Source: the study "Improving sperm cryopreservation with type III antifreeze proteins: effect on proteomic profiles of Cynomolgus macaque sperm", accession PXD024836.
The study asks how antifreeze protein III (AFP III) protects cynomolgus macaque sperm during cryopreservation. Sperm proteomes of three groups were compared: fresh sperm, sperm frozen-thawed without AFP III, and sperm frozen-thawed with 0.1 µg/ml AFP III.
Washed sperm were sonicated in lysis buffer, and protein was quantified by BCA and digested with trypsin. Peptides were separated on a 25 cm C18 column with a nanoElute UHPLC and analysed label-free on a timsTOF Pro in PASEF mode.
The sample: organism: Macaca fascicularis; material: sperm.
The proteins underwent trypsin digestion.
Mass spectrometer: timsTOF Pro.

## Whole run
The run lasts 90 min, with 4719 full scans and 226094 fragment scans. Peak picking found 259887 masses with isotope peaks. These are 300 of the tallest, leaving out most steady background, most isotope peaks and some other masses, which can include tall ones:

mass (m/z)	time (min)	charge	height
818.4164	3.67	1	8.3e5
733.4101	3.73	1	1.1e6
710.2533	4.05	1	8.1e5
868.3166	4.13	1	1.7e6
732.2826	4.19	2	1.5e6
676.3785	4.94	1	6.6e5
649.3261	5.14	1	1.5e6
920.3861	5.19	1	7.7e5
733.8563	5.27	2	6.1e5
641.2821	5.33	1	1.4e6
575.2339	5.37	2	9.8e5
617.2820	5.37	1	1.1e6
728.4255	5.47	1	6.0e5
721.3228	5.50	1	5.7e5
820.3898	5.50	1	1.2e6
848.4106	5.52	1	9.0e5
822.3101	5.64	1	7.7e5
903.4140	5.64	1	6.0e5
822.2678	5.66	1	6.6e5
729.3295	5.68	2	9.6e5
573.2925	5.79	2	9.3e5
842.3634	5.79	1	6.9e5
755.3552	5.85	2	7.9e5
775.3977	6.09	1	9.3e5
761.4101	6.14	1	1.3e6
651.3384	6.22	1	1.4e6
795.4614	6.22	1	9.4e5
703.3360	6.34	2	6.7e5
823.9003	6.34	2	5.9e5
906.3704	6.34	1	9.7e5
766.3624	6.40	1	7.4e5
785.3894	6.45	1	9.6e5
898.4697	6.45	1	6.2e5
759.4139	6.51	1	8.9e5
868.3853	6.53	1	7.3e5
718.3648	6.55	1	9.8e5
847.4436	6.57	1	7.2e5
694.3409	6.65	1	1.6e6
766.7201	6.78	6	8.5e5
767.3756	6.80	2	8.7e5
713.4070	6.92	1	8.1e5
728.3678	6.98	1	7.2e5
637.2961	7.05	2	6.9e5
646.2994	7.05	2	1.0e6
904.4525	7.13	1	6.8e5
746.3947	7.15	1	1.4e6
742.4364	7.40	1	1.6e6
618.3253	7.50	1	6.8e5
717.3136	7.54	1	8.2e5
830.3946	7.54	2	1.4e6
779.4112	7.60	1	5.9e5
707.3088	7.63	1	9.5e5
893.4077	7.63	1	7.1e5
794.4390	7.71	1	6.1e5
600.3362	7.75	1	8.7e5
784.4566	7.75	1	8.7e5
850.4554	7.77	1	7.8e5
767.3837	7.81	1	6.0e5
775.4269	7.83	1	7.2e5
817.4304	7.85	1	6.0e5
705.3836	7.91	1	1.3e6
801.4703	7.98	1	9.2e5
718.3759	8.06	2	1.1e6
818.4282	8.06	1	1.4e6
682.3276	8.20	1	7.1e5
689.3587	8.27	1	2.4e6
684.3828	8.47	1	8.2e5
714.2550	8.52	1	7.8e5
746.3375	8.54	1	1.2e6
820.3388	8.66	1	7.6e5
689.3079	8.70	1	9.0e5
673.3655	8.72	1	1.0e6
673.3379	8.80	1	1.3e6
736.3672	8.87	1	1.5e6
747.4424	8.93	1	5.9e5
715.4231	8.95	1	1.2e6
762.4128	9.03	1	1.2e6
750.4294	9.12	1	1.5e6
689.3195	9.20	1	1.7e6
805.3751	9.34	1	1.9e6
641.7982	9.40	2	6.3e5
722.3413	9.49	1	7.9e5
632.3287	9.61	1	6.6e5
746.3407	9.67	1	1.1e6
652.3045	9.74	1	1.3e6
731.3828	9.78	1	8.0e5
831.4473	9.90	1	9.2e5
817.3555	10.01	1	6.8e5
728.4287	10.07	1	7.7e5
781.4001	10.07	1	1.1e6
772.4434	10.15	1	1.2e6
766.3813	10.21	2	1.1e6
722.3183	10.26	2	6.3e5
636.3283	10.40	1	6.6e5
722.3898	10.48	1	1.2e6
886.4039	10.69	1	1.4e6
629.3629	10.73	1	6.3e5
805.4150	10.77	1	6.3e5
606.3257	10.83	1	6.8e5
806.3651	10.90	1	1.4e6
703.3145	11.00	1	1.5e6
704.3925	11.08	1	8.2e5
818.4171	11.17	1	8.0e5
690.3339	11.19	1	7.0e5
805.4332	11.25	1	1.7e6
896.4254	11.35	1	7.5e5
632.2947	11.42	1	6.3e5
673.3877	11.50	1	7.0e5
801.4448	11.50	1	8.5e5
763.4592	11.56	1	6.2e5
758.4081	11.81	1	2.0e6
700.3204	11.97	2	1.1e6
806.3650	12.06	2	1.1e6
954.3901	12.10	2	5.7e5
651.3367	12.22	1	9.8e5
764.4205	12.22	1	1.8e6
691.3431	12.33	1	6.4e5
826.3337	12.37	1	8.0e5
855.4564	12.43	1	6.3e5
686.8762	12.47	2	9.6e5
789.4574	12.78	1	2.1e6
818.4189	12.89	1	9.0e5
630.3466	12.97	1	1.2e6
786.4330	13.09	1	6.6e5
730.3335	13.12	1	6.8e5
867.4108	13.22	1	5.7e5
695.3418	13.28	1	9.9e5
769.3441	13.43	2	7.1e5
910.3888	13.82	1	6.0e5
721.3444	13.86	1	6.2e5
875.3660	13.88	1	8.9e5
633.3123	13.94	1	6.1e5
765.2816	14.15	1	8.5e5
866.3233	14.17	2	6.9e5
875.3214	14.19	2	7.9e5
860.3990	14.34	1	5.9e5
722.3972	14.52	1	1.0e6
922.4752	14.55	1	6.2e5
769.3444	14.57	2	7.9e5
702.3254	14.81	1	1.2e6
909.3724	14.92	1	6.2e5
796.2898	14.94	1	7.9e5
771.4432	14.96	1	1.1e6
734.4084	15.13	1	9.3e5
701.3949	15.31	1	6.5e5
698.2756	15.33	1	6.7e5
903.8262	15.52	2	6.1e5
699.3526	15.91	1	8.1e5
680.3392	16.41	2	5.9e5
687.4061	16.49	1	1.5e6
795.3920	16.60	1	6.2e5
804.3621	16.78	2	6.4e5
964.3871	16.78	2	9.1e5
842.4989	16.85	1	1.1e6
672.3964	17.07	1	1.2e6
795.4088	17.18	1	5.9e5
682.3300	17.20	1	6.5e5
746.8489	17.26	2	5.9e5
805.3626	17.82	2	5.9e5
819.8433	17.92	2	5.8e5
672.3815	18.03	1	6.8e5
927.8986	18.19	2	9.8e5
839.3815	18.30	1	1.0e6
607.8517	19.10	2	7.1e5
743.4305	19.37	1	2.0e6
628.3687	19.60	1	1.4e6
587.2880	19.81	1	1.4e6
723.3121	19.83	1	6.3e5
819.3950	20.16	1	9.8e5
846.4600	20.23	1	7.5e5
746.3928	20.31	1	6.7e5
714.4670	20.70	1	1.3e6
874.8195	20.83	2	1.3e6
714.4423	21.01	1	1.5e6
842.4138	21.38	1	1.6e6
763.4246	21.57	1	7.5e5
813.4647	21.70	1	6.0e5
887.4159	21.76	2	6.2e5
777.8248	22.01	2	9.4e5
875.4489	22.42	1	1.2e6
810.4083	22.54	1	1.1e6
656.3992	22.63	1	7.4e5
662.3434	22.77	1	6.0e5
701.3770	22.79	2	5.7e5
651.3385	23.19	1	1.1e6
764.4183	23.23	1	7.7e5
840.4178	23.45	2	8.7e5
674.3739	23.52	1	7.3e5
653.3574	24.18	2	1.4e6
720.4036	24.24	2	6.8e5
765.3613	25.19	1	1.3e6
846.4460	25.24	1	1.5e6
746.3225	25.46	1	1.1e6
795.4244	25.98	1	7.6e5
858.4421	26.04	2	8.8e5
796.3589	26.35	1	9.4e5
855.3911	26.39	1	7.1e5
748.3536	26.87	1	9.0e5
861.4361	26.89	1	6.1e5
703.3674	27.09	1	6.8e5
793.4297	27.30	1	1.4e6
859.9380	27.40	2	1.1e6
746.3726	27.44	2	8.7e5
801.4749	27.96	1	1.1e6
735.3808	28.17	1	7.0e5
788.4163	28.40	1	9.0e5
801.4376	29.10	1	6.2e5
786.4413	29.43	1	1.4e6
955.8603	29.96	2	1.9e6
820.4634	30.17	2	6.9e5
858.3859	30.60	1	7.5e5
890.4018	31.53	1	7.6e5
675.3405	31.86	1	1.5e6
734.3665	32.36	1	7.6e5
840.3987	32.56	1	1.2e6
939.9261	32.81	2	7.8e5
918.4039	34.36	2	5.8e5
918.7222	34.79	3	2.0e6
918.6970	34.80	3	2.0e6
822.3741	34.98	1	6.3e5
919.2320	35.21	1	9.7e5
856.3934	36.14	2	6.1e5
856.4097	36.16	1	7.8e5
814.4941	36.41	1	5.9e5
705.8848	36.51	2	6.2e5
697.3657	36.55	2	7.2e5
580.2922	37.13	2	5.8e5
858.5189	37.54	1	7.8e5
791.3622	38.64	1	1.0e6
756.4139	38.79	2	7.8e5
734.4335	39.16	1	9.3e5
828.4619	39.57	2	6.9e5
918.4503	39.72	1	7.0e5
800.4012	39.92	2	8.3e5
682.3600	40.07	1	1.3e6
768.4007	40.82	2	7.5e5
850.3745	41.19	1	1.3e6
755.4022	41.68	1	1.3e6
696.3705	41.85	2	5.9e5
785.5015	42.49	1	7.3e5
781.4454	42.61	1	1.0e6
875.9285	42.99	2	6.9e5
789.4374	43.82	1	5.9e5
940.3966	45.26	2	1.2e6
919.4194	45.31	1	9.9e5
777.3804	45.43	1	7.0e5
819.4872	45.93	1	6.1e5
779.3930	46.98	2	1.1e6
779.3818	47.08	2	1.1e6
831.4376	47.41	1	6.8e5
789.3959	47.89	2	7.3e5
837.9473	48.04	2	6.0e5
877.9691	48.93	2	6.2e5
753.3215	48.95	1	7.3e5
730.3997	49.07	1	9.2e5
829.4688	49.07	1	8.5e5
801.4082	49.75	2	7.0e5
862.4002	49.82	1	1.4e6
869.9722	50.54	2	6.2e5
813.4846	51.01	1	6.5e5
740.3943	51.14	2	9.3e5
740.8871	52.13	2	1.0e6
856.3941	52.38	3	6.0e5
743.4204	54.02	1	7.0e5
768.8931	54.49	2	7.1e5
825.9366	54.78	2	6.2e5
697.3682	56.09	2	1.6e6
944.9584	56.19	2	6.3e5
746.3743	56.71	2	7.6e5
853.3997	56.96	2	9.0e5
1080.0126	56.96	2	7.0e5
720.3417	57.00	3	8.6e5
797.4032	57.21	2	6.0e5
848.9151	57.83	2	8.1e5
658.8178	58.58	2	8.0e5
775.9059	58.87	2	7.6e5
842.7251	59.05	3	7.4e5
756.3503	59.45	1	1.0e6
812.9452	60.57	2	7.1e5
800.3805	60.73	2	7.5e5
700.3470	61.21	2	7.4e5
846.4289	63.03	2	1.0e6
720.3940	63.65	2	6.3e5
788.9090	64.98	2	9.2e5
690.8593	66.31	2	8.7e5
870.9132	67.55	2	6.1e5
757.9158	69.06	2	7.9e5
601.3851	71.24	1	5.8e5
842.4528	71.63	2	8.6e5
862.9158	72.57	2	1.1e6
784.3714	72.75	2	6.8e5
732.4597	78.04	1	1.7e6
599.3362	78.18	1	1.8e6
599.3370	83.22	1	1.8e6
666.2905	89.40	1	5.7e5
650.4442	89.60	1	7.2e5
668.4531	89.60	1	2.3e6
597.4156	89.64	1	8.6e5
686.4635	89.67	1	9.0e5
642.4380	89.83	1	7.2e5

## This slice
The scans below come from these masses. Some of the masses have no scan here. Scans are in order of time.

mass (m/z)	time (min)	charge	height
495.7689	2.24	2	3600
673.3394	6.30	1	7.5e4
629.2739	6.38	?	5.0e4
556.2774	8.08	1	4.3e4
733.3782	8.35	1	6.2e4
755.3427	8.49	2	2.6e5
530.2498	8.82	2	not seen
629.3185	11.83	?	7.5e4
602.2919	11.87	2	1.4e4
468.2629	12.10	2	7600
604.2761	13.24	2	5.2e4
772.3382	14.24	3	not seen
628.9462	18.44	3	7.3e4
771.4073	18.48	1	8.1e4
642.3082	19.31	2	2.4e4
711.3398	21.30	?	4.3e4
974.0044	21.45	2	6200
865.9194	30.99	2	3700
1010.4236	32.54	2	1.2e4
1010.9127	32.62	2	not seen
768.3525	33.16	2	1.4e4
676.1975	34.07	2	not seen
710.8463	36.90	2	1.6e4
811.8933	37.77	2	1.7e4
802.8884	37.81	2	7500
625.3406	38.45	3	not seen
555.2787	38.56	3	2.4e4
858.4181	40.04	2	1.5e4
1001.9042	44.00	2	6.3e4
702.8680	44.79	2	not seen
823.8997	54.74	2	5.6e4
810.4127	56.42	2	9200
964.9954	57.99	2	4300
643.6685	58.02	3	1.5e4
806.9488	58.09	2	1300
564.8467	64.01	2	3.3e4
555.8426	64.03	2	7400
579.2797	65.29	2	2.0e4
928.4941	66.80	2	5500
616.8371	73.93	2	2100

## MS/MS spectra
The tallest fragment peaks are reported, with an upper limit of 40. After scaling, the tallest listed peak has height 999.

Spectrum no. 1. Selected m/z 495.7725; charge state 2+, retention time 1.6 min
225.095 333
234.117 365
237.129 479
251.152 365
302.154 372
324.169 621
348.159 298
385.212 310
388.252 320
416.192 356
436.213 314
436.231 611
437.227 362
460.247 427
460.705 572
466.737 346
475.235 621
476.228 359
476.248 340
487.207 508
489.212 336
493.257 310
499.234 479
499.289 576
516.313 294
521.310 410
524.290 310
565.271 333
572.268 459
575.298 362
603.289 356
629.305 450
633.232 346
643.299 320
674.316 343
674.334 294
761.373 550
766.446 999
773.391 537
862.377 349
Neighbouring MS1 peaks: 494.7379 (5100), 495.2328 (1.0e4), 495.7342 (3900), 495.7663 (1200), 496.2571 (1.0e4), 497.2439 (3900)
Proposed peptide: SHLHQAVAK [95%]
Fragment matches: 766.45: y7, 475.24: b4, 499.29: y5-NH3, 773.39: b7, 302.15: b5²⁺, 575.30: a5, 603.29: b5, 225.10: b2, 388.25: y4, 516.31: y5, 674.33: b6

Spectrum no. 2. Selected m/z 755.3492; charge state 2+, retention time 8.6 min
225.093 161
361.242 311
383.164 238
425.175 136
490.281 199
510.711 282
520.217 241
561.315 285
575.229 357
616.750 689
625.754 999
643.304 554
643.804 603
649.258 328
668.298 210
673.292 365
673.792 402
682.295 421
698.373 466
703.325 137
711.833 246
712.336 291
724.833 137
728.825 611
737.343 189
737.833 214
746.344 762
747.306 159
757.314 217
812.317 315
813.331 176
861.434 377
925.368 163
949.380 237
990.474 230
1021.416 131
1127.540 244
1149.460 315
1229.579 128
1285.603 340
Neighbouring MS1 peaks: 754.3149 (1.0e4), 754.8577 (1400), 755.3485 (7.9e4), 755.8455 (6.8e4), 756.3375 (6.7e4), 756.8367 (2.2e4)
Proposed peptide: SHGTHEYHAETIK [99%]
Fragment matches: 625.75: b11²⁺, 746.34: precursor-H2O²⁺, 616.75: b11-H2O²⁺, 643.80: y11²⁺+i, 643.30: y11²⁺, 698.37: y6, 682.30: b12²⁺, 673.79: b12-H2O²⁺+i, 861.43: y7, 673.29: b12-H2O²⁺, 575.23: b10²⁺, 1285.60: y11, 649.26: b6, 812.32: b7, 1149.46: b10, 361.24: y3, 712.34: y12²⁺+i, 561.32: y5, 510.71: b9²⁺, 711.83: y12²⁺, 1127.54: y9, 520.22: b5, 383.16: b4, 949.38: b8, 990.47: y8, 490.28: y4, 225.09: b2, 703.33: y12-NH3²⁺, 425.18: int GTHE

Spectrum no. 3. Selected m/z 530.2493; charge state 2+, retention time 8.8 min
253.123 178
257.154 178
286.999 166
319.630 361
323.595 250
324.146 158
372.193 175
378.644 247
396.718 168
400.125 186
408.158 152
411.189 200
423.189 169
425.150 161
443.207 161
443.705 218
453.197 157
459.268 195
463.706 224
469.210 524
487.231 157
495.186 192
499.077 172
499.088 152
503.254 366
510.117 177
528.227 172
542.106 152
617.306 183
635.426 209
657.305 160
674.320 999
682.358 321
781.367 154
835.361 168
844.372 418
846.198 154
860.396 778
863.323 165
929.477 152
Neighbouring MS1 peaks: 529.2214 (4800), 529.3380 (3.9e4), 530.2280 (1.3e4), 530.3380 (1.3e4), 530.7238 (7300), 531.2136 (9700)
Proposed peptide: AQWGNKPVC(cam) [55%] or anything else [45%]
Fragment matches: 674.32: y6, 860.40: y7, 617.31: y5, 443.21: b4, 657.31: y6-NH3

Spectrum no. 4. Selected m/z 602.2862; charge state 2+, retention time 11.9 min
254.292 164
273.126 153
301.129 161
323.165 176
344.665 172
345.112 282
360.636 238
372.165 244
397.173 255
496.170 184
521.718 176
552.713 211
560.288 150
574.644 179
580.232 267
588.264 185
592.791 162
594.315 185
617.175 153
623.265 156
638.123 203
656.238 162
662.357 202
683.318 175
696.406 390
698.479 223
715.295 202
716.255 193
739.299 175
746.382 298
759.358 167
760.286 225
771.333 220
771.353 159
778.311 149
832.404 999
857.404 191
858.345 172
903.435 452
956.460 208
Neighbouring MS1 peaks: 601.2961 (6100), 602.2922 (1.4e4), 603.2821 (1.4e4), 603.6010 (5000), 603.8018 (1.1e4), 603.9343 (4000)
Proposed peptide: NWASGQDLQGK [60%] or anything else [40%]
Fragment matches: 832.40: y8, 903.44: y9, 372.17: b3, 301.13: b2

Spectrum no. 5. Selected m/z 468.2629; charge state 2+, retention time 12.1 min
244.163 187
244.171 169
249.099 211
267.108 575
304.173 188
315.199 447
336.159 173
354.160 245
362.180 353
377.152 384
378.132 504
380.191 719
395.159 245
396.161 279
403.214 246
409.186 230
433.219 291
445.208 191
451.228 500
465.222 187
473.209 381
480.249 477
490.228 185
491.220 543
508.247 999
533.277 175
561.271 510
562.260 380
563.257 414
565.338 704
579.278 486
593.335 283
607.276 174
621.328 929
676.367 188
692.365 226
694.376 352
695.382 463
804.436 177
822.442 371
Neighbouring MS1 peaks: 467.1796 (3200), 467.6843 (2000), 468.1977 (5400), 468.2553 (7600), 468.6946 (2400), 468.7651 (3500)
Proposed peptide: LQEHLAPK [99%]
Fragment matches: 508.25: b4, 621.33: b5, 380.19: int EHL, 565.34: y5, 491.22: b4-NH3, 451.23: int EHLA, 480.25: a4, 315.20: y3, 377.15: int QEH-H2O, 822.44: y7, 362.18: int EHL-H2O, 694.38: y6, 593.34: a5, 354.16: b3-NH3, 395.16: int QEH, 692.37: b6, 676.37: y6-H2O, 244.16: y2

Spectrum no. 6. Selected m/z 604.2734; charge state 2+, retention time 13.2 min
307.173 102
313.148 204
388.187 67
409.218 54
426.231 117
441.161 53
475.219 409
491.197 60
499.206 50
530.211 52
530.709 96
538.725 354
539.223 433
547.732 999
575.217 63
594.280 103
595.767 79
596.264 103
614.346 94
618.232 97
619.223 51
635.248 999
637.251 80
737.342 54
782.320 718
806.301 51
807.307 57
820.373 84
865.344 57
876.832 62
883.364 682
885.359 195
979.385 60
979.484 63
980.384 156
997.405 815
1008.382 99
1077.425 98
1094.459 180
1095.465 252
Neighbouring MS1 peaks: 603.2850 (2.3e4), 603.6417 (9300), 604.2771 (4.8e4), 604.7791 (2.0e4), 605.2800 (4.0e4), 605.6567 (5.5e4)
Proposed peptide: LPNTFC(cam)GENR [99%]
Fragment matches: 547.73: y9²⁺, 635.25: y5, 997.41: y8, 782.32: y6, 883.36: y7, 539.22: y9-NH3²⁺, 475.22: y4, 538.73: y9-H2O²⁺, 313.15: int PNT, 1094.46: y9, 980.38: y8-NH3, 426.23: b4, 596.26: precursor-NH3²⁺+i, 307.17: b3-H2O, 1077.43: y9-NH3, 618.23: y5-NH3, 595.77: precursor-NH3²⁺, 979.39: y8-H2O, 865.34: y7-H2O, 499.21: y8²⁺

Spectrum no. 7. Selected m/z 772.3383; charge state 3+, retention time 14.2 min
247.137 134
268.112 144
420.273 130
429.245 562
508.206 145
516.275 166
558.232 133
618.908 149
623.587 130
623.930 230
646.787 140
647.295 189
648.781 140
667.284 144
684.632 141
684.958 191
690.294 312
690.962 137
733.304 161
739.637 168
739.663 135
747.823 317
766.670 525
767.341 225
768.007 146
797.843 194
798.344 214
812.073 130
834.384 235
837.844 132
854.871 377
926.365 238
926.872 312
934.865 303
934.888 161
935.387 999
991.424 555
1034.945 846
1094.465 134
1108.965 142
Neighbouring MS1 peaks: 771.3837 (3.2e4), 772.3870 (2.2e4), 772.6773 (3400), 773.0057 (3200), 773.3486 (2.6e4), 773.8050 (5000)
Proposed peptide: VFSLC(cam)NTSNPTSSSPAHKDEH [90%]
Fragment matches: 1034.95: y19²⁺, 429.25: b4-H2O, 991.42: y18²⁺, 766.67: precursor-NH3³⁺, 854.87: y16²⁺, 690.29: y19³⁺, 926.87: y17-NH3²⁺+i, 926.37: y17-NH3²⁺, 798.34: y15²⁺+i, 797.84: y15²⁺, 647.30: y5-H2O, 934.89: y17²⁺, 646.79: y12²⁺, 247.14: b2, 1094.47: y10

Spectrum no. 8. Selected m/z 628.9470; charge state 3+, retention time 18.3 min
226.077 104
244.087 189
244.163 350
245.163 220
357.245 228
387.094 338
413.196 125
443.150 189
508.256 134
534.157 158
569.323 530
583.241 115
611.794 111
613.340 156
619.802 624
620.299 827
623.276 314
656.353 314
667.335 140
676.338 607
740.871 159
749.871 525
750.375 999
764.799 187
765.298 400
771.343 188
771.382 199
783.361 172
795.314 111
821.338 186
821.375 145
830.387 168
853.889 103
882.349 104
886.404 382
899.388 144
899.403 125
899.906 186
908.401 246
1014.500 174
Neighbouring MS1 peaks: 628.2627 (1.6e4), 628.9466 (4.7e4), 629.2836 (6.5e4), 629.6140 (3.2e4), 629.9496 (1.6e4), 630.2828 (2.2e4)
Proposed peptide: N(-nh3)EC(cam)FLSHKDDSPDLPK [70%] or anything else [30%]
Fragment matches: 620.30: y11²⁺+i, 619.80: y11²⁺, 676.34: y12²⁺, 569.32: y5, 749.87: y13²⁺, 886.40: y8, 244.16: y2, 387.09: b3, 656.35: y6, 623.28: precursor-NH3³⁺, 357.25: y3, 771.38: y7, 764.80: b13²⁺, 821.34: b14²⁺, 1014.50: y9, 740.87: y13-H2O²⁺, 534.16: b4, 821.38: y14-NH3²⁺, 667.34: y12-H2O²⁺, 413.20: int SPDL

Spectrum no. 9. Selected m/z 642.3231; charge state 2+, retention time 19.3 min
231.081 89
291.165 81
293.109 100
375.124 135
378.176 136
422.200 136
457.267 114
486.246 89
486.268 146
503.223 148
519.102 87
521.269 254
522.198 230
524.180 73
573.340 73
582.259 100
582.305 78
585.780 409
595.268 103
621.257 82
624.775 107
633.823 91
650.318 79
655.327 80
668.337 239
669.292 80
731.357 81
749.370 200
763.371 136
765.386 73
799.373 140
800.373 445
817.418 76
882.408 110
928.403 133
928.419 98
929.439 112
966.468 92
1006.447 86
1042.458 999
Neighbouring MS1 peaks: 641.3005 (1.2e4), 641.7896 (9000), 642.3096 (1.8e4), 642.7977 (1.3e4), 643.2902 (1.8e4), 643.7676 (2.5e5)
Proposed peptide: LKNEMFVMSGK [99%]
Fragment matches: 1042.46: y9, 585.78: y10²⁺, 521.27: y5, 668.34: y6, 522.20: int NEMF, 503.22: int KNEM, 799.37: y7, 763.37: b6, 422.20: y4, 928.42: y8, 291.17: y3, 650.32: y6-H2O

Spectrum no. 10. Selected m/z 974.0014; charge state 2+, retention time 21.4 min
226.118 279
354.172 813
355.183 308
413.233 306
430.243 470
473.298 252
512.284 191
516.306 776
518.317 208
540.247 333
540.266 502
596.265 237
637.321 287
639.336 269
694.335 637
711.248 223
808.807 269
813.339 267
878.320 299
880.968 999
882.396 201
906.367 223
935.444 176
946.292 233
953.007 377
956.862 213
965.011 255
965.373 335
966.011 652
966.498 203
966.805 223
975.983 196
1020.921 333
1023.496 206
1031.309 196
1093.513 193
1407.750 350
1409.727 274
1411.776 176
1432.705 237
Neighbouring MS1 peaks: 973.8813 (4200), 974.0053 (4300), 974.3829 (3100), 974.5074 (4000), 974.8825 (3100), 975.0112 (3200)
Proposed peptide: VSPQQPGPSGSAPQLPK(carb)TK [25%] or VSPQQPGPSGSAPQLPKTK(carb) [15%] or anything else [60%]
The peaks do not settle the modification site.
Fragment matches, assuming the first: 354.17: int PQQ, 516.31: y4, 540.27: b5, 1407.75: y14, 637.32: b6, 1093.51: b12, 935.44: b10

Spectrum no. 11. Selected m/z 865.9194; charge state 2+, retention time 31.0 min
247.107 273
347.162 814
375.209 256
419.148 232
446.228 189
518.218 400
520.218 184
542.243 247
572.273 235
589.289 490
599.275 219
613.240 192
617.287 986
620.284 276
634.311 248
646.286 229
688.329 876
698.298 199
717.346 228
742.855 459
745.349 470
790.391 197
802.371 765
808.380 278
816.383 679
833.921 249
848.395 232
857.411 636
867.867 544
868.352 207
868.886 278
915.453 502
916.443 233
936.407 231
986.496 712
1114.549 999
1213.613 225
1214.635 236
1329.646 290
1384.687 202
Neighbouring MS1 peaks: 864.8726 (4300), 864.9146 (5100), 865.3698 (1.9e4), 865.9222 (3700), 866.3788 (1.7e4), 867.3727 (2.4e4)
Proposed peptide: VM(ox)GVDVQALNNQVGDR [99%]
Fragment matches: 1114.55: y10, 617.29: b6, 688.33: y6, 347.16: y3, 802.37: y7, 986.50: y9, 816.38: b8, 857.41: precursor-NH3²⁺, 915.45: y8, 745.35: b7, 742.86: y14²⁺, 518.22: b5, 247.11: b2, 833.92: precursor-CH4SO²⁺, 717.35: a7, 1213.61: y11, 599.28: b6-H2O, 1384.69: b13, 446.23: y4

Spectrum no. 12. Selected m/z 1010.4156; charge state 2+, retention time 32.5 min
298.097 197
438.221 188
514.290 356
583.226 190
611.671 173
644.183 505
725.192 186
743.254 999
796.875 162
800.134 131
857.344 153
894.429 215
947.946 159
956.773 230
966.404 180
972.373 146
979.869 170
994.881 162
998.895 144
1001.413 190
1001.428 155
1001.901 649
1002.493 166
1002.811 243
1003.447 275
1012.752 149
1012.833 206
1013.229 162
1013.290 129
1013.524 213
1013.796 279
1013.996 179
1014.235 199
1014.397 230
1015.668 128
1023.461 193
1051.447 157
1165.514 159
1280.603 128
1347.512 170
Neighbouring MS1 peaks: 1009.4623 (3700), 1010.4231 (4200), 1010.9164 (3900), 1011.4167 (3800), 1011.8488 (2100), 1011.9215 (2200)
Proposed peptide: C(cam)HDC(cam)AVINDFNC(cam)PEIR [90%]
Fragment matches: 743.25: b6, 1001.90: precursor-NH3²⁺, 644.18: b5, 514.29: y4, 298.10: b2, 1001.43: precursor-H2O²⁺

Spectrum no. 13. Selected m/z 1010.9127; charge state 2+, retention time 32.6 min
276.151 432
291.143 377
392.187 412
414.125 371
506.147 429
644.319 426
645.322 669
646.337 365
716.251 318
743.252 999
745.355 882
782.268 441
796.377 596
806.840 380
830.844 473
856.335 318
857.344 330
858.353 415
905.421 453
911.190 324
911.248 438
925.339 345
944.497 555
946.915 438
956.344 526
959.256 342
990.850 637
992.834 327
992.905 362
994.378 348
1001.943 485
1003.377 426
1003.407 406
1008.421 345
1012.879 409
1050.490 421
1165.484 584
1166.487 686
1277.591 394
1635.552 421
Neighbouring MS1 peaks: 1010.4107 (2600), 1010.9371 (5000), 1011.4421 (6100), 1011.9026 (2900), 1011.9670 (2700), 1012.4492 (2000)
Proposed peptide: not identified

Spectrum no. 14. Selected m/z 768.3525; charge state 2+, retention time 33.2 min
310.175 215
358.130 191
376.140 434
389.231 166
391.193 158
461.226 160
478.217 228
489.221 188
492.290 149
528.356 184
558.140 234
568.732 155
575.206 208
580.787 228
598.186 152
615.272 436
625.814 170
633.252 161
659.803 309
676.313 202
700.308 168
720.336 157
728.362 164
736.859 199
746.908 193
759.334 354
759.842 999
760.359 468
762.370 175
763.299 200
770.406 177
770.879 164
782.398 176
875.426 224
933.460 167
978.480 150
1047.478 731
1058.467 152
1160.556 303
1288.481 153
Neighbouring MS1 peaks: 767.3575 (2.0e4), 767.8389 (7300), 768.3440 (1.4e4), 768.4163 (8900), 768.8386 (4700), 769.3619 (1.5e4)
Proposed peptide: SSSNIGDFLHSTDR [90%]
Fragment matches: 759.84: precursor-NH3²⁺, 1047.48: y9, 615.27: b12-NH3²⁺, 376.14: b4, 759.33: precursor-H2O²⁺, 1160.56: y10, 478.22: y4, 580.79: y10²⁺, 875.43: y7, 358.13: b4-H2O, 489.22: b5, 728.36: y6, 391.19: y3, 1058.47: b10

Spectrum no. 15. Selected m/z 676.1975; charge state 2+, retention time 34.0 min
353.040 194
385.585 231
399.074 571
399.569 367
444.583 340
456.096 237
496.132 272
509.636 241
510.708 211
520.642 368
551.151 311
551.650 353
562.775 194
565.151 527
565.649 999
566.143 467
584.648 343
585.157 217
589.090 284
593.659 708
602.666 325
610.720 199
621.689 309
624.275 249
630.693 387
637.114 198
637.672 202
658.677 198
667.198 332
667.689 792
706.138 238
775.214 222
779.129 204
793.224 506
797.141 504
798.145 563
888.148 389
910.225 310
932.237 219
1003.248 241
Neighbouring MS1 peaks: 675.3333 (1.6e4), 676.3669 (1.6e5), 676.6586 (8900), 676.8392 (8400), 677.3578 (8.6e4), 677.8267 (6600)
Proposed peptide: unknown

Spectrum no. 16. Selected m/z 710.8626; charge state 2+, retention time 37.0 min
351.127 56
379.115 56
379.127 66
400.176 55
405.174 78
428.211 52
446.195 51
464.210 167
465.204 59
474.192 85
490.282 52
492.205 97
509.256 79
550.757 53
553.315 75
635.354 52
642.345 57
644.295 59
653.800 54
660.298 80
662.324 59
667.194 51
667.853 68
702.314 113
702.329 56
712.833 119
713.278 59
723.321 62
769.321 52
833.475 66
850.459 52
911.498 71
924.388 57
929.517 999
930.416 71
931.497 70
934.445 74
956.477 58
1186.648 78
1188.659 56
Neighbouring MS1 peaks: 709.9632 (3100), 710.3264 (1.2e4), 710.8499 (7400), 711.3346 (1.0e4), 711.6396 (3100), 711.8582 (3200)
Proposed peptide: SM(ox)SGLPTLQETLK [90%]
Fragment matches: 929.52: y8, 464.21: a5, 492.21: b5, 474.19: b5-H2O, 405.17: int M(ox)SGL, 1186.65: y11, 911.50: y8-H2O, 379.13: b4, 351.13: a4, 428.21: b5-CH4SO, 490.28: y4

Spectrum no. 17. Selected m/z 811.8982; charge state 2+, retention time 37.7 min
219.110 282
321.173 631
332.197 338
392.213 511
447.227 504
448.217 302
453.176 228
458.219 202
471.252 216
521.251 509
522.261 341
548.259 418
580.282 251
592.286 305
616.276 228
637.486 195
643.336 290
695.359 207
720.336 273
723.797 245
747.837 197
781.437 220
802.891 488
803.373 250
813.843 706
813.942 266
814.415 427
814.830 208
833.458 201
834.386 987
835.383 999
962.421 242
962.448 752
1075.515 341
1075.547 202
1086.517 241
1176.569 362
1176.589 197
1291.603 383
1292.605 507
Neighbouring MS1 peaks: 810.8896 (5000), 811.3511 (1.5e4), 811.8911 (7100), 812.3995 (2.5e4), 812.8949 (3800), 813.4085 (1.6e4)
Proposed peptide: AFLDTLQNQAEASSK [99%]
Fragment matches: 835.38: y8+i, 834.39: y8, 962.45: y9, 321.17: y3, 392.21: y4, 521.25: y5, 1292.61: y12+i, 447.23: b4, 802.89: precursor-H2O²⁺, 548.26: b5, 1291.60: y12, 332.20: b3, 592.29: y6, 643.34: b6-H2O, 219.11: b2, 720.34: y7, 580.28: y11-NH3²⁺, 803.37: precursor-NH3²⁺, 458.22: int DTLQ, 1075.55: y10, 1176.59: y11

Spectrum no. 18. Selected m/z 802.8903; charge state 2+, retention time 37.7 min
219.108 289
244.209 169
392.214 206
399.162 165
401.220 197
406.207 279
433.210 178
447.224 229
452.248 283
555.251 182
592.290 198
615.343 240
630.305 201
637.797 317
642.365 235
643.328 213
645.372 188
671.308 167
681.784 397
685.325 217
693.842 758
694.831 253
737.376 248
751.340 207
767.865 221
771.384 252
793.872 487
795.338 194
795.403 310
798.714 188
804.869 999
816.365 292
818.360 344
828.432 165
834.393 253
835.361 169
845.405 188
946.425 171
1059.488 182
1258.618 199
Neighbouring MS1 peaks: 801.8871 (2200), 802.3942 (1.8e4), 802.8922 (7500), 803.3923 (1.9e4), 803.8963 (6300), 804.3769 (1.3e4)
Proposed peptide: AFLDT(-h2o)LQNQAEASSK [35%] or anything else [65%]
Fragment matches: 693.84: y13²⁺, 834.39: y8, 447.22: b4, 685.33: y13-NH3²⁺, 392.21: y4, 592.29: y6

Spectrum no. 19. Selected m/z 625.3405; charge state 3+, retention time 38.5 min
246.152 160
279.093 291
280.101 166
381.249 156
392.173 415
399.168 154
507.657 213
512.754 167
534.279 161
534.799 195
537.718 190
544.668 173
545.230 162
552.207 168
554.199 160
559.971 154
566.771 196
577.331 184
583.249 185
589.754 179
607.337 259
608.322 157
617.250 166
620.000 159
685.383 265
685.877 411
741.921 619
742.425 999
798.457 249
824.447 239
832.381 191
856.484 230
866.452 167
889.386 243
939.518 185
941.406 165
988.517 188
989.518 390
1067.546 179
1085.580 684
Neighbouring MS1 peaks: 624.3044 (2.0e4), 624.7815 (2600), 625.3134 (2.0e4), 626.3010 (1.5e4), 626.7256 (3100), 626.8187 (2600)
Proposed peptide: YDILGVKPSASPEEIKK [90%]
Fragment matches: 742.43: y14²⁺+i, 1085.58: y10, 741.92: y14²⁺, 392.17: b3, 279.09: b2, 685.38: y13²⁺, 607.34: y11²⁺, 798.46: y15²⁺, 988.52: y9, 1067.55: y10-H2O, 534.28: y10-H2O²⁺

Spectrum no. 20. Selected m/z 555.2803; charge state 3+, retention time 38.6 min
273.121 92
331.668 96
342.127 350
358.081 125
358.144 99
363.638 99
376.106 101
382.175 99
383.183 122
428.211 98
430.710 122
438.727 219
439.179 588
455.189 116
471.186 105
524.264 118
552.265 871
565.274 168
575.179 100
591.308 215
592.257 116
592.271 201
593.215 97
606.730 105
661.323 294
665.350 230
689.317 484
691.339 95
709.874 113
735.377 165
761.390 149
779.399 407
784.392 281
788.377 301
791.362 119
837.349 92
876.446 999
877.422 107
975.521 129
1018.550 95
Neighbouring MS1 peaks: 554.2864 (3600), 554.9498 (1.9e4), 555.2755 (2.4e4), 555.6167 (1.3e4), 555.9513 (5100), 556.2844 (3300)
Proposed peptide: PPEDIHVPNIYVDR [99%]
Fragment matches: 876.45: y7, 552.27: b5, 439.18: b4, 689.32: b6, 779.40: y6, 342.13: int PED, 788.38: b7, 661.32: a6, 665.35: y5, 438.73: y7²⁺, 592.27: int PEDIH, 735.38: y12²⁺, 761.39: y6-H2O, 975.52: y8, 524.26: a5, 691.34: int PEDIHV, 273.12: y2-NH3

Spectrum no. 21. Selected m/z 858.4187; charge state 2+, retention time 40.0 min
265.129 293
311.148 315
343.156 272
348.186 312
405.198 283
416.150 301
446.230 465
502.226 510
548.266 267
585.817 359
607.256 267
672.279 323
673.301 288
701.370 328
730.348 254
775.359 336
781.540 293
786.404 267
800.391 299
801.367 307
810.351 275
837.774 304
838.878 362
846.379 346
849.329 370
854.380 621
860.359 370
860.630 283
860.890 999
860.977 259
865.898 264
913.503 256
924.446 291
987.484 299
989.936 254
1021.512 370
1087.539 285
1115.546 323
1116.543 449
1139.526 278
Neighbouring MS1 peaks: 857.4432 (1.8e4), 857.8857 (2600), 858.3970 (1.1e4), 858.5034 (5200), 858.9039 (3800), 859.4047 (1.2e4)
Proposed peptide: VMGVDVQALN(deam)NQVGDR [20%] or VMGVDVQALNNQ(deam)VGDR [15%] or VMGVDVQALNN(deam)QVGDR [15%] or anything else [50%]
The peaks do not settle the modification site.
Fragment matches, assuming the first: 502.23: b5, 446.23: y4, 1115.55: y10, 800.39: b8, 987.48: y9

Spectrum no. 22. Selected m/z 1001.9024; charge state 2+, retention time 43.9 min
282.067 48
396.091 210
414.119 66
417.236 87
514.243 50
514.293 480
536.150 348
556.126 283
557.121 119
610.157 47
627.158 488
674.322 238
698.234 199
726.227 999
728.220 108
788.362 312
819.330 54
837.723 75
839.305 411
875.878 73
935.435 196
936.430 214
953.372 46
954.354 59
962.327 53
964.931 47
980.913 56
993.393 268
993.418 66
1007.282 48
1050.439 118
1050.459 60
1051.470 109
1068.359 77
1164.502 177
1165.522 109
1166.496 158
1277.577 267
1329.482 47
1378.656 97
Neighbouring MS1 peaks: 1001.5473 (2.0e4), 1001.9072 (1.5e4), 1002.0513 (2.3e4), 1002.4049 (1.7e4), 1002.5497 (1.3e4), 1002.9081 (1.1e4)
Compared with scan 12, the neutral mass is about 17.03 Da lighter. Recurring here: scan 12's y4. Moved by the same mass: scan 12's b5 to 627.16, b6 to 726.23.
Proposed peptide: C(pyrocam)HDC(cam)AVINDFNC(cam)PEIR [70%] or anything else [30%]
Fragment matches: 726.23: b6, 627.16: b5, 514.29: y4, 839.31: b7, 788.36: y6, 556.13: b4, 993.39: precursor-NH3²⁺, 1277.58: y10, 674.32: y5, 936.43: y7+i, 396.09: b3, 698.23: a6, 935.44: y7, 1164.50: y9, 417.24: y3, 1068.36: b9, 1050.46: y8, 1329.48: b11

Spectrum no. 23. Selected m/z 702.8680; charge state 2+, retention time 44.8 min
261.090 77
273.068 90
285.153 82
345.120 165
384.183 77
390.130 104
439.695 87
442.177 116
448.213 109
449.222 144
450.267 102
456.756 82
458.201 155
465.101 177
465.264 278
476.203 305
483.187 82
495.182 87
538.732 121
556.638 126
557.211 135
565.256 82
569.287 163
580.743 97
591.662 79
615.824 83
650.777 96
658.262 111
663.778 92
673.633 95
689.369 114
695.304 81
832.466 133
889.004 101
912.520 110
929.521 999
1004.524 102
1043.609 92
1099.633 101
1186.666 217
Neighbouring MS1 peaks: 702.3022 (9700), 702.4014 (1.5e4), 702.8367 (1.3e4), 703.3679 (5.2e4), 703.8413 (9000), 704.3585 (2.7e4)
Proposed peptide: SMSGLPTLQETLK [90%]
Fragment matches: 929.52: y8, 476.20: b5, 465.26: y8²⁺, 1186.67: y11, 345.12: b4-H2O, 569.29: int PTLQE, 458.20: b5-H2O, 832.47: y7, 1099.63: y10, 456.76: y8-NH3²⁺

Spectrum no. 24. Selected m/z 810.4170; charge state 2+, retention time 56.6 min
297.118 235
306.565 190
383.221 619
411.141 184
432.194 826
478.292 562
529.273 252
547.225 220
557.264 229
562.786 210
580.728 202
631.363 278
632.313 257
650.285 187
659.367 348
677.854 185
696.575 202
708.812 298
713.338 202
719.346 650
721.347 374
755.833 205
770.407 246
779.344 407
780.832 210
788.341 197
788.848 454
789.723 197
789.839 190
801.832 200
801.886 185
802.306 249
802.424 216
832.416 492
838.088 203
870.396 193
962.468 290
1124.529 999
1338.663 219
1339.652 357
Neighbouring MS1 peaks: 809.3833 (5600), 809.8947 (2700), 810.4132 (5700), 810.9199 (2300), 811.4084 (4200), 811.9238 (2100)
Proposed peptide: PAITIYELSSIPC(cam)R [90%]
Fragment matches: 1124.53: y9, 432.19: y3, 719.35: y6, 383.22: b4, 478.29: b5-H2O, 832.42: y7, 659.37: b6, 632.31: y5, 770.41: b7-H2O, 1338.66: y11

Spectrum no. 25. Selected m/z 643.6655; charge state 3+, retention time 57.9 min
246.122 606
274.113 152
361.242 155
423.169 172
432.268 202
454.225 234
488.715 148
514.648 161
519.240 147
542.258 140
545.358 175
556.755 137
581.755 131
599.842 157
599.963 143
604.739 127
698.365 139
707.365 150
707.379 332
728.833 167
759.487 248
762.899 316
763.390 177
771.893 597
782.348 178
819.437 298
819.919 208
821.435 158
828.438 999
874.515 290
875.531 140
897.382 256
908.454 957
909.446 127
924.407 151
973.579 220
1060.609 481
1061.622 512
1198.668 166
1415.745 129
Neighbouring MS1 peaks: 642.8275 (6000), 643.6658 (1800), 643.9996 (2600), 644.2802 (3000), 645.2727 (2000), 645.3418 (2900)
Proposed peptide: IC(cam)IESEHSVDTLLATLK [99%]
Fragment matches: 828.44: y15²⁺, 908.45: y16²⁺, 246.12: a2, 771.89: y14²⁺, 1060.61: y10, 707.38: y13²⁺, 762.90: y14-H2O²⁺, 819.44: y15-H2O²⁺, 874.52: y8, 759.49: y7, 973.58: y9, 819.92: y15-NH3²⁺, 763.39: y14-NH3²⁺, 545.36: y5, 361.24: y3, 519.24: b9-H2O²⁺, 698.37: y13-H2O²⁺

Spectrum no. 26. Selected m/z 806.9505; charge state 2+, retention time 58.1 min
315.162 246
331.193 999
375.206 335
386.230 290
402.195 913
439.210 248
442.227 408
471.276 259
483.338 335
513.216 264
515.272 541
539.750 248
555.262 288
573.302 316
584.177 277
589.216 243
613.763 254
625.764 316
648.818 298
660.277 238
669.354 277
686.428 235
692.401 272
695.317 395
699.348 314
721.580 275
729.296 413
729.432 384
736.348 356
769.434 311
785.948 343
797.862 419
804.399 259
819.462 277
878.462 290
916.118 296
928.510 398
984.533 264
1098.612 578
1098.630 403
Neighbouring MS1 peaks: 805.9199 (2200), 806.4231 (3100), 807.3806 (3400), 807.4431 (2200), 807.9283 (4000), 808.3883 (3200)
Proposed peptide: no peptide assigned

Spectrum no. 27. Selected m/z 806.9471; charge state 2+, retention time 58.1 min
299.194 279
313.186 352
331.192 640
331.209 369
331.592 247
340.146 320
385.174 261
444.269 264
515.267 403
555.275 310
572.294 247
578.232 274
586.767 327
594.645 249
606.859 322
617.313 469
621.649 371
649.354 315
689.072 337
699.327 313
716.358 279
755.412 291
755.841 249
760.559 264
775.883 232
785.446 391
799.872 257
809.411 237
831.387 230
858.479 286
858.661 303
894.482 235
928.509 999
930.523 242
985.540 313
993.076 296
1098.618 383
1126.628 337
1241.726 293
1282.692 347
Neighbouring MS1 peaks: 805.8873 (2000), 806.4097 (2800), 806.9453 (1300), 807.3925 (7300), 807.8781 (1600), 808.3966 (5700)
Proposed peptide: TEK(carb)IGIAQVWLPSK [35%] or anything else [65%]
Fragment matches: 928.51: y8, 331.19: y3, 1098.62: y10, 1282.69: b11, 444.27: y4, 572.29: b5

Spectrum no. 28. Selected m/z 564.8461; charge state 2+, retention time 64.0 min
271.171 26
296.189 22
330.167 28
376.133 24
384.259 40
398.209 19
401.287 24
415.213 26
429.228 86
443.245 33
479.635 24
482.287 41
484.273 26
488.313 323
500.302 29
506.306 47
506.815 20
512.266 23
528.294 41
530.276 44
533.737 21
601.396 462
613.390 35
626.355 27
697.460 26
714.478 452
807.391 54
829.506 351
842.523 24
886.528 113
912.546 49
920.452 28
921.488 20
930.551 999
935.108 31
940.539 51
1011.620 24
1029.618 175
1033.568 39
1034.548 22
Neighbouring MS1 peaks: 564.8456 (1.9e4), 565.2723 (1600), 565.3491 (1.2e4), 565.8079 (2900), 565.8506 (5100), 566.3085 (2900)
Proposed peptide: VVTDLISLIR [99%]
Fragment matches: 930.55: y8, 601.40: y5, 714.48: y6, 829.51: y7, 488.31: y4, 1029.62: y9, 429.23: int VTDL, 912.55: y8-H2O, 506.31: y9-H2O²⁺, 528.29: b5, 384.26: y3-NH3, 443.25: int TDLI, 500.30: a5, 271.17: y2-NH3, 415.21: b4, 401.29: y3

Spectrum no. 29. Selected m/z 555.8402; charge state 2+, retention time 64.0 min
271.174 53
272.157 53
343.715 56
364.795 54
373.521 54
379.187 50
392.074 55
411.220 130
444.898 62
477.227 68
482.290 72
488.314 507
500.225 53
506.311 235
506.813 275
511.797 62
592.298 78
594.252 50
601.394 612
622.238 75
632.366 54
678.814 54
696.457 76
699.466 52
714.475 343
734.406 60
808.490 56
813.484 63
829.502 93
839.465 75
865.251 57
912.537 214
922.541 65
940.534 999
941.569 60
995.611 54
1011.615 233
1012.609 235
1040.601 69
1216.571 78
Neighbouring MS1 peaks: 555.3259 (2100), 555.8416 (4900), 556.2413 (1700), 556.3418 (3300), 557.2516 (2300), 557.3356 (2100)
Against scan 28, this peptide measures about 18.01 Da lighter. The peaks in common include scan 28's y4, y5, y6 and y7. Shifted by that mass: scan 28's y8 to 912.54, y9 to 1011.62.
Proposed peptide: VVT(-h2o)DLISLIR [85%] or anything else [15%]
Fragment matches: 601.39: y5, 488.31: y4, 714.48: y6, 506.81: y9²⁺+i, 506.31: y9²⁺, 1011.62: y9, 912.54: y8, 411.22: int VT(-h2o)DL, 829.50: y7, 696.46: y6-H2O, 271.17: y2-NH3, 379.19: b4-H2O

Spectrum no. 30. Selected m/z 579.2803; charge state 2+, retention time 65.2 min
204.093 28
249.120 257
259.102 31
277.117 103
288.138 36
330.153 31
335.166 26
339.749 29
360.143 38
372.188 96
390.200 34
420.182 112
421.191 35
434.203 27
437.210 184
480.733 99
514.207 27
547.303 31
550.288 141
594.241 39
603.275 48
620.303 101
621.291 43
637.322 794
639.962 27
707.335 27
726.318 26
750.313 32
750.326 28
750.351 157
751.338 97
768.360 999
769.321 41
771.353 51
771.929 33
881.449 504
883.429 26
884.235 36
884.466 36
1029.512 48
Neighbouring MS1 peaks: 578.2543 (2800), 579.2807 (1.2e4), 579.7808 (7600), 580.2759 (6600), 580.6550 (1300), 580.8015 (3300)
Proposed peptide: EFIMSLFDR [99%]
Fragment matches: 768.36: y6, 637.32: y5, 881.45: y7, 249.12: a2, 437.21: y3, 750.35: y6-H2O, 550.29: y4, 420.18: y3-NH3, 277.12: b2, 620.30: y5-NH3, 751.34: y6-NH3, 372.19: b3-H2O, 390.20: b3, 259.10: b2-H2O

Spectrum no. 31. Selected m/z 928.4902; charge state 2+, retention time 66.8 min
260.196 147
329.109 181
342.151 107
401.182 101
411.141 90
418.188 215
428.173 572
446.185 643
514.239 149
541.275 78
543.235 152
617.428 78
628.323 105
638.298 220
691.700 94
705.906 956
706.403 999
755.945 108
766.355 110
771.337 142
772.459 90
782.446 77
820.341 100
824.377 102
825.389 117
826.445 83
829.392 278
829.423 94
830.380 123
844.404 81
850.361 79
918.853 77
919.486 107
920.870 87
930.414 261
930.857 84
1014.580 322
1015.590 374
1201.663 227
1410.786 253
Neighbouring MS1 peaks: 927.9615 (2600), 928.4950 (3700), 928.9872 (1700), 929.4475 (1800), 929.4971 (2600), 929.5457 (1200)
Proposed peptide: GDSSVPLWSGVNVAGVALK [60%] or anything else [40%]
Fragment matches: 706.40: y14²⁺+i, 705.91: y14²⁺, 446.19: b5, 428.17: b5-H2O, 1015.59: y11+i, 1014.58: y11, 1410.79: y14, 638.30: b7-H2O, 418.19: a5, 329.11: b4-H2O, 543.24: b6, 260.20: y2, 919.49: precursor-H2O²⁺, 824.38: b8-H2O, 541.28: int PLWSG

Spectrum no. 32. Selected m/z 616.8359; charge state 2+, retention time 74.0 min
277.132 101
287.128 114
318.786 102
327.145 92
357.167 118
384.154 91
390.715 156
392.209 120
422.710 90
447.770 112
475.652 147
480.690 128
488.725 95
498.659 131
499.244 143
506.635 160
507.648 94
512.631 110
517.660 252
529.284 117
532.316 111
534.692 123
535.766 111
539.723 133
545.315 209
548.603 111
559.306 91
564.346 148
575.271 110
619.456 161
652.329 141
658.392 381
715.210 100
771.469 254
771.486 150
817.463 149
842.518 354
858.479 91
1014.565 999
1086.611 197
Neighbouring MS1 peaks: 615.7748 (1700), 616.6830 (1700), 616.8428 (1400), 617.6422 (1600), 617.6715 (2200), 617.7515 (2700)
Proposed peptide: FAGDALLALWR [99%]
Fragment matches: 1014.57: y9, 658.39: y5, 842.52: y7, 545.32: y4, 771.49: y6

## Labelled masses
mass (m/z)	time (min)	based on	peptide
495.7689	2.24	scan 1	SHLHQAVAK
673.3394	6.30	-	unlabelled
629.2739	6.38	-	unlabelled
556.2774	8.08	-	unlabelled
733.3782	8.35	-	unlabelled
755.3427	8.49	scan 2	SHGTHEYHAETIK
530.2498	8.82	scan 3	AQWGNKPVC(cam) (uncertain)
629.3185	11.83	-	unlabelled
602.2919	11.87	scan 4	NWASGQDLQGK (uncertain)
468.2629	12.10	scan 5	LQEHLAPK
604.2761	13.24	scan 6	LPNTFC(cam)GENR
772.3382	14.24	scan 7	VFSLC(cam)NTSNPTSSSPAHKDEH
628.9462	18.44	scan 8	N(-nh3)EC(cam)FLSHKDDSPDLPK (uncertain)
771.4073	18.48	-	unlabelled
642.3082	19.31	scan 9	LKNEMFVMSGK
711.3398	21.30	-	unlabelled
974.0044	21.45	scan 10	VSPQQPGPSGSAPQLPK(carb)TK (only a guess)
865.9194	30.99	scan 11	VM(ox)GVDVQALNNQVGDR
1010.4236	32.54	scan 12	C(cam)HDC(cam)AVINDFNC(cam)PEIR
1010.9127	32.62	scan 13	unlabelled
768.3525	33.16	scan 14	SSSNIGDFLHSTDR
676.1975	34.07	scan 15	unlabelled
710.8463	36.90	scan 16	SM(ox)SGLPTLQETLK
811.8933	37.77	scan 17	AFLDTLQNQAEASSK
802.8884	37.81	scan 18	AFLDT(-h2o)LQNQAEASSK (only a guess)
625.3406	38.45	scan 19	YDILGVKPSASPEEIKK
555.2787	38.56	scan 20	PPEDIHVPNIYVDR
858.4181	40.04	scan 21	VMGVDVQALN(deam)NQVGDR (only a guess)
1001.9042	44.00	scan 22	C(pyrocam)HDC(cam)AVINDFNC(cam)PEIR (uncertain)
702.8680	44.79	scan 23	SMSGLPTLQETLK
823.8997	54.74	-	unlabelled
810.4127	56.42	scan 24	PAITIYELSSIPC(cam)R
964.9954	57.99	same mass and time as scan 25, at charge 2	IC(cam)IESEHSVDTLLATLK
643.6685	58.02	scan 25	IC(cam)IESEHSVDTLLATLK
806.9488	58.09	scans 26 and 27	TEK(carb)IGIAQVWLPSK (only a guess)
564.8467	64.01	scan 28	VVTDLISLIR
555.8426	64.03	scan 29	VVT(-h2o)DLISLIR
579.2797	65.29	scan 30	EFIMSLFDR
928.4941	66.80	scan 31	GDSSVPLWSGVNVAGVALK (uncertain)
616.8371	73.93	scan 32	FAGDALLALWR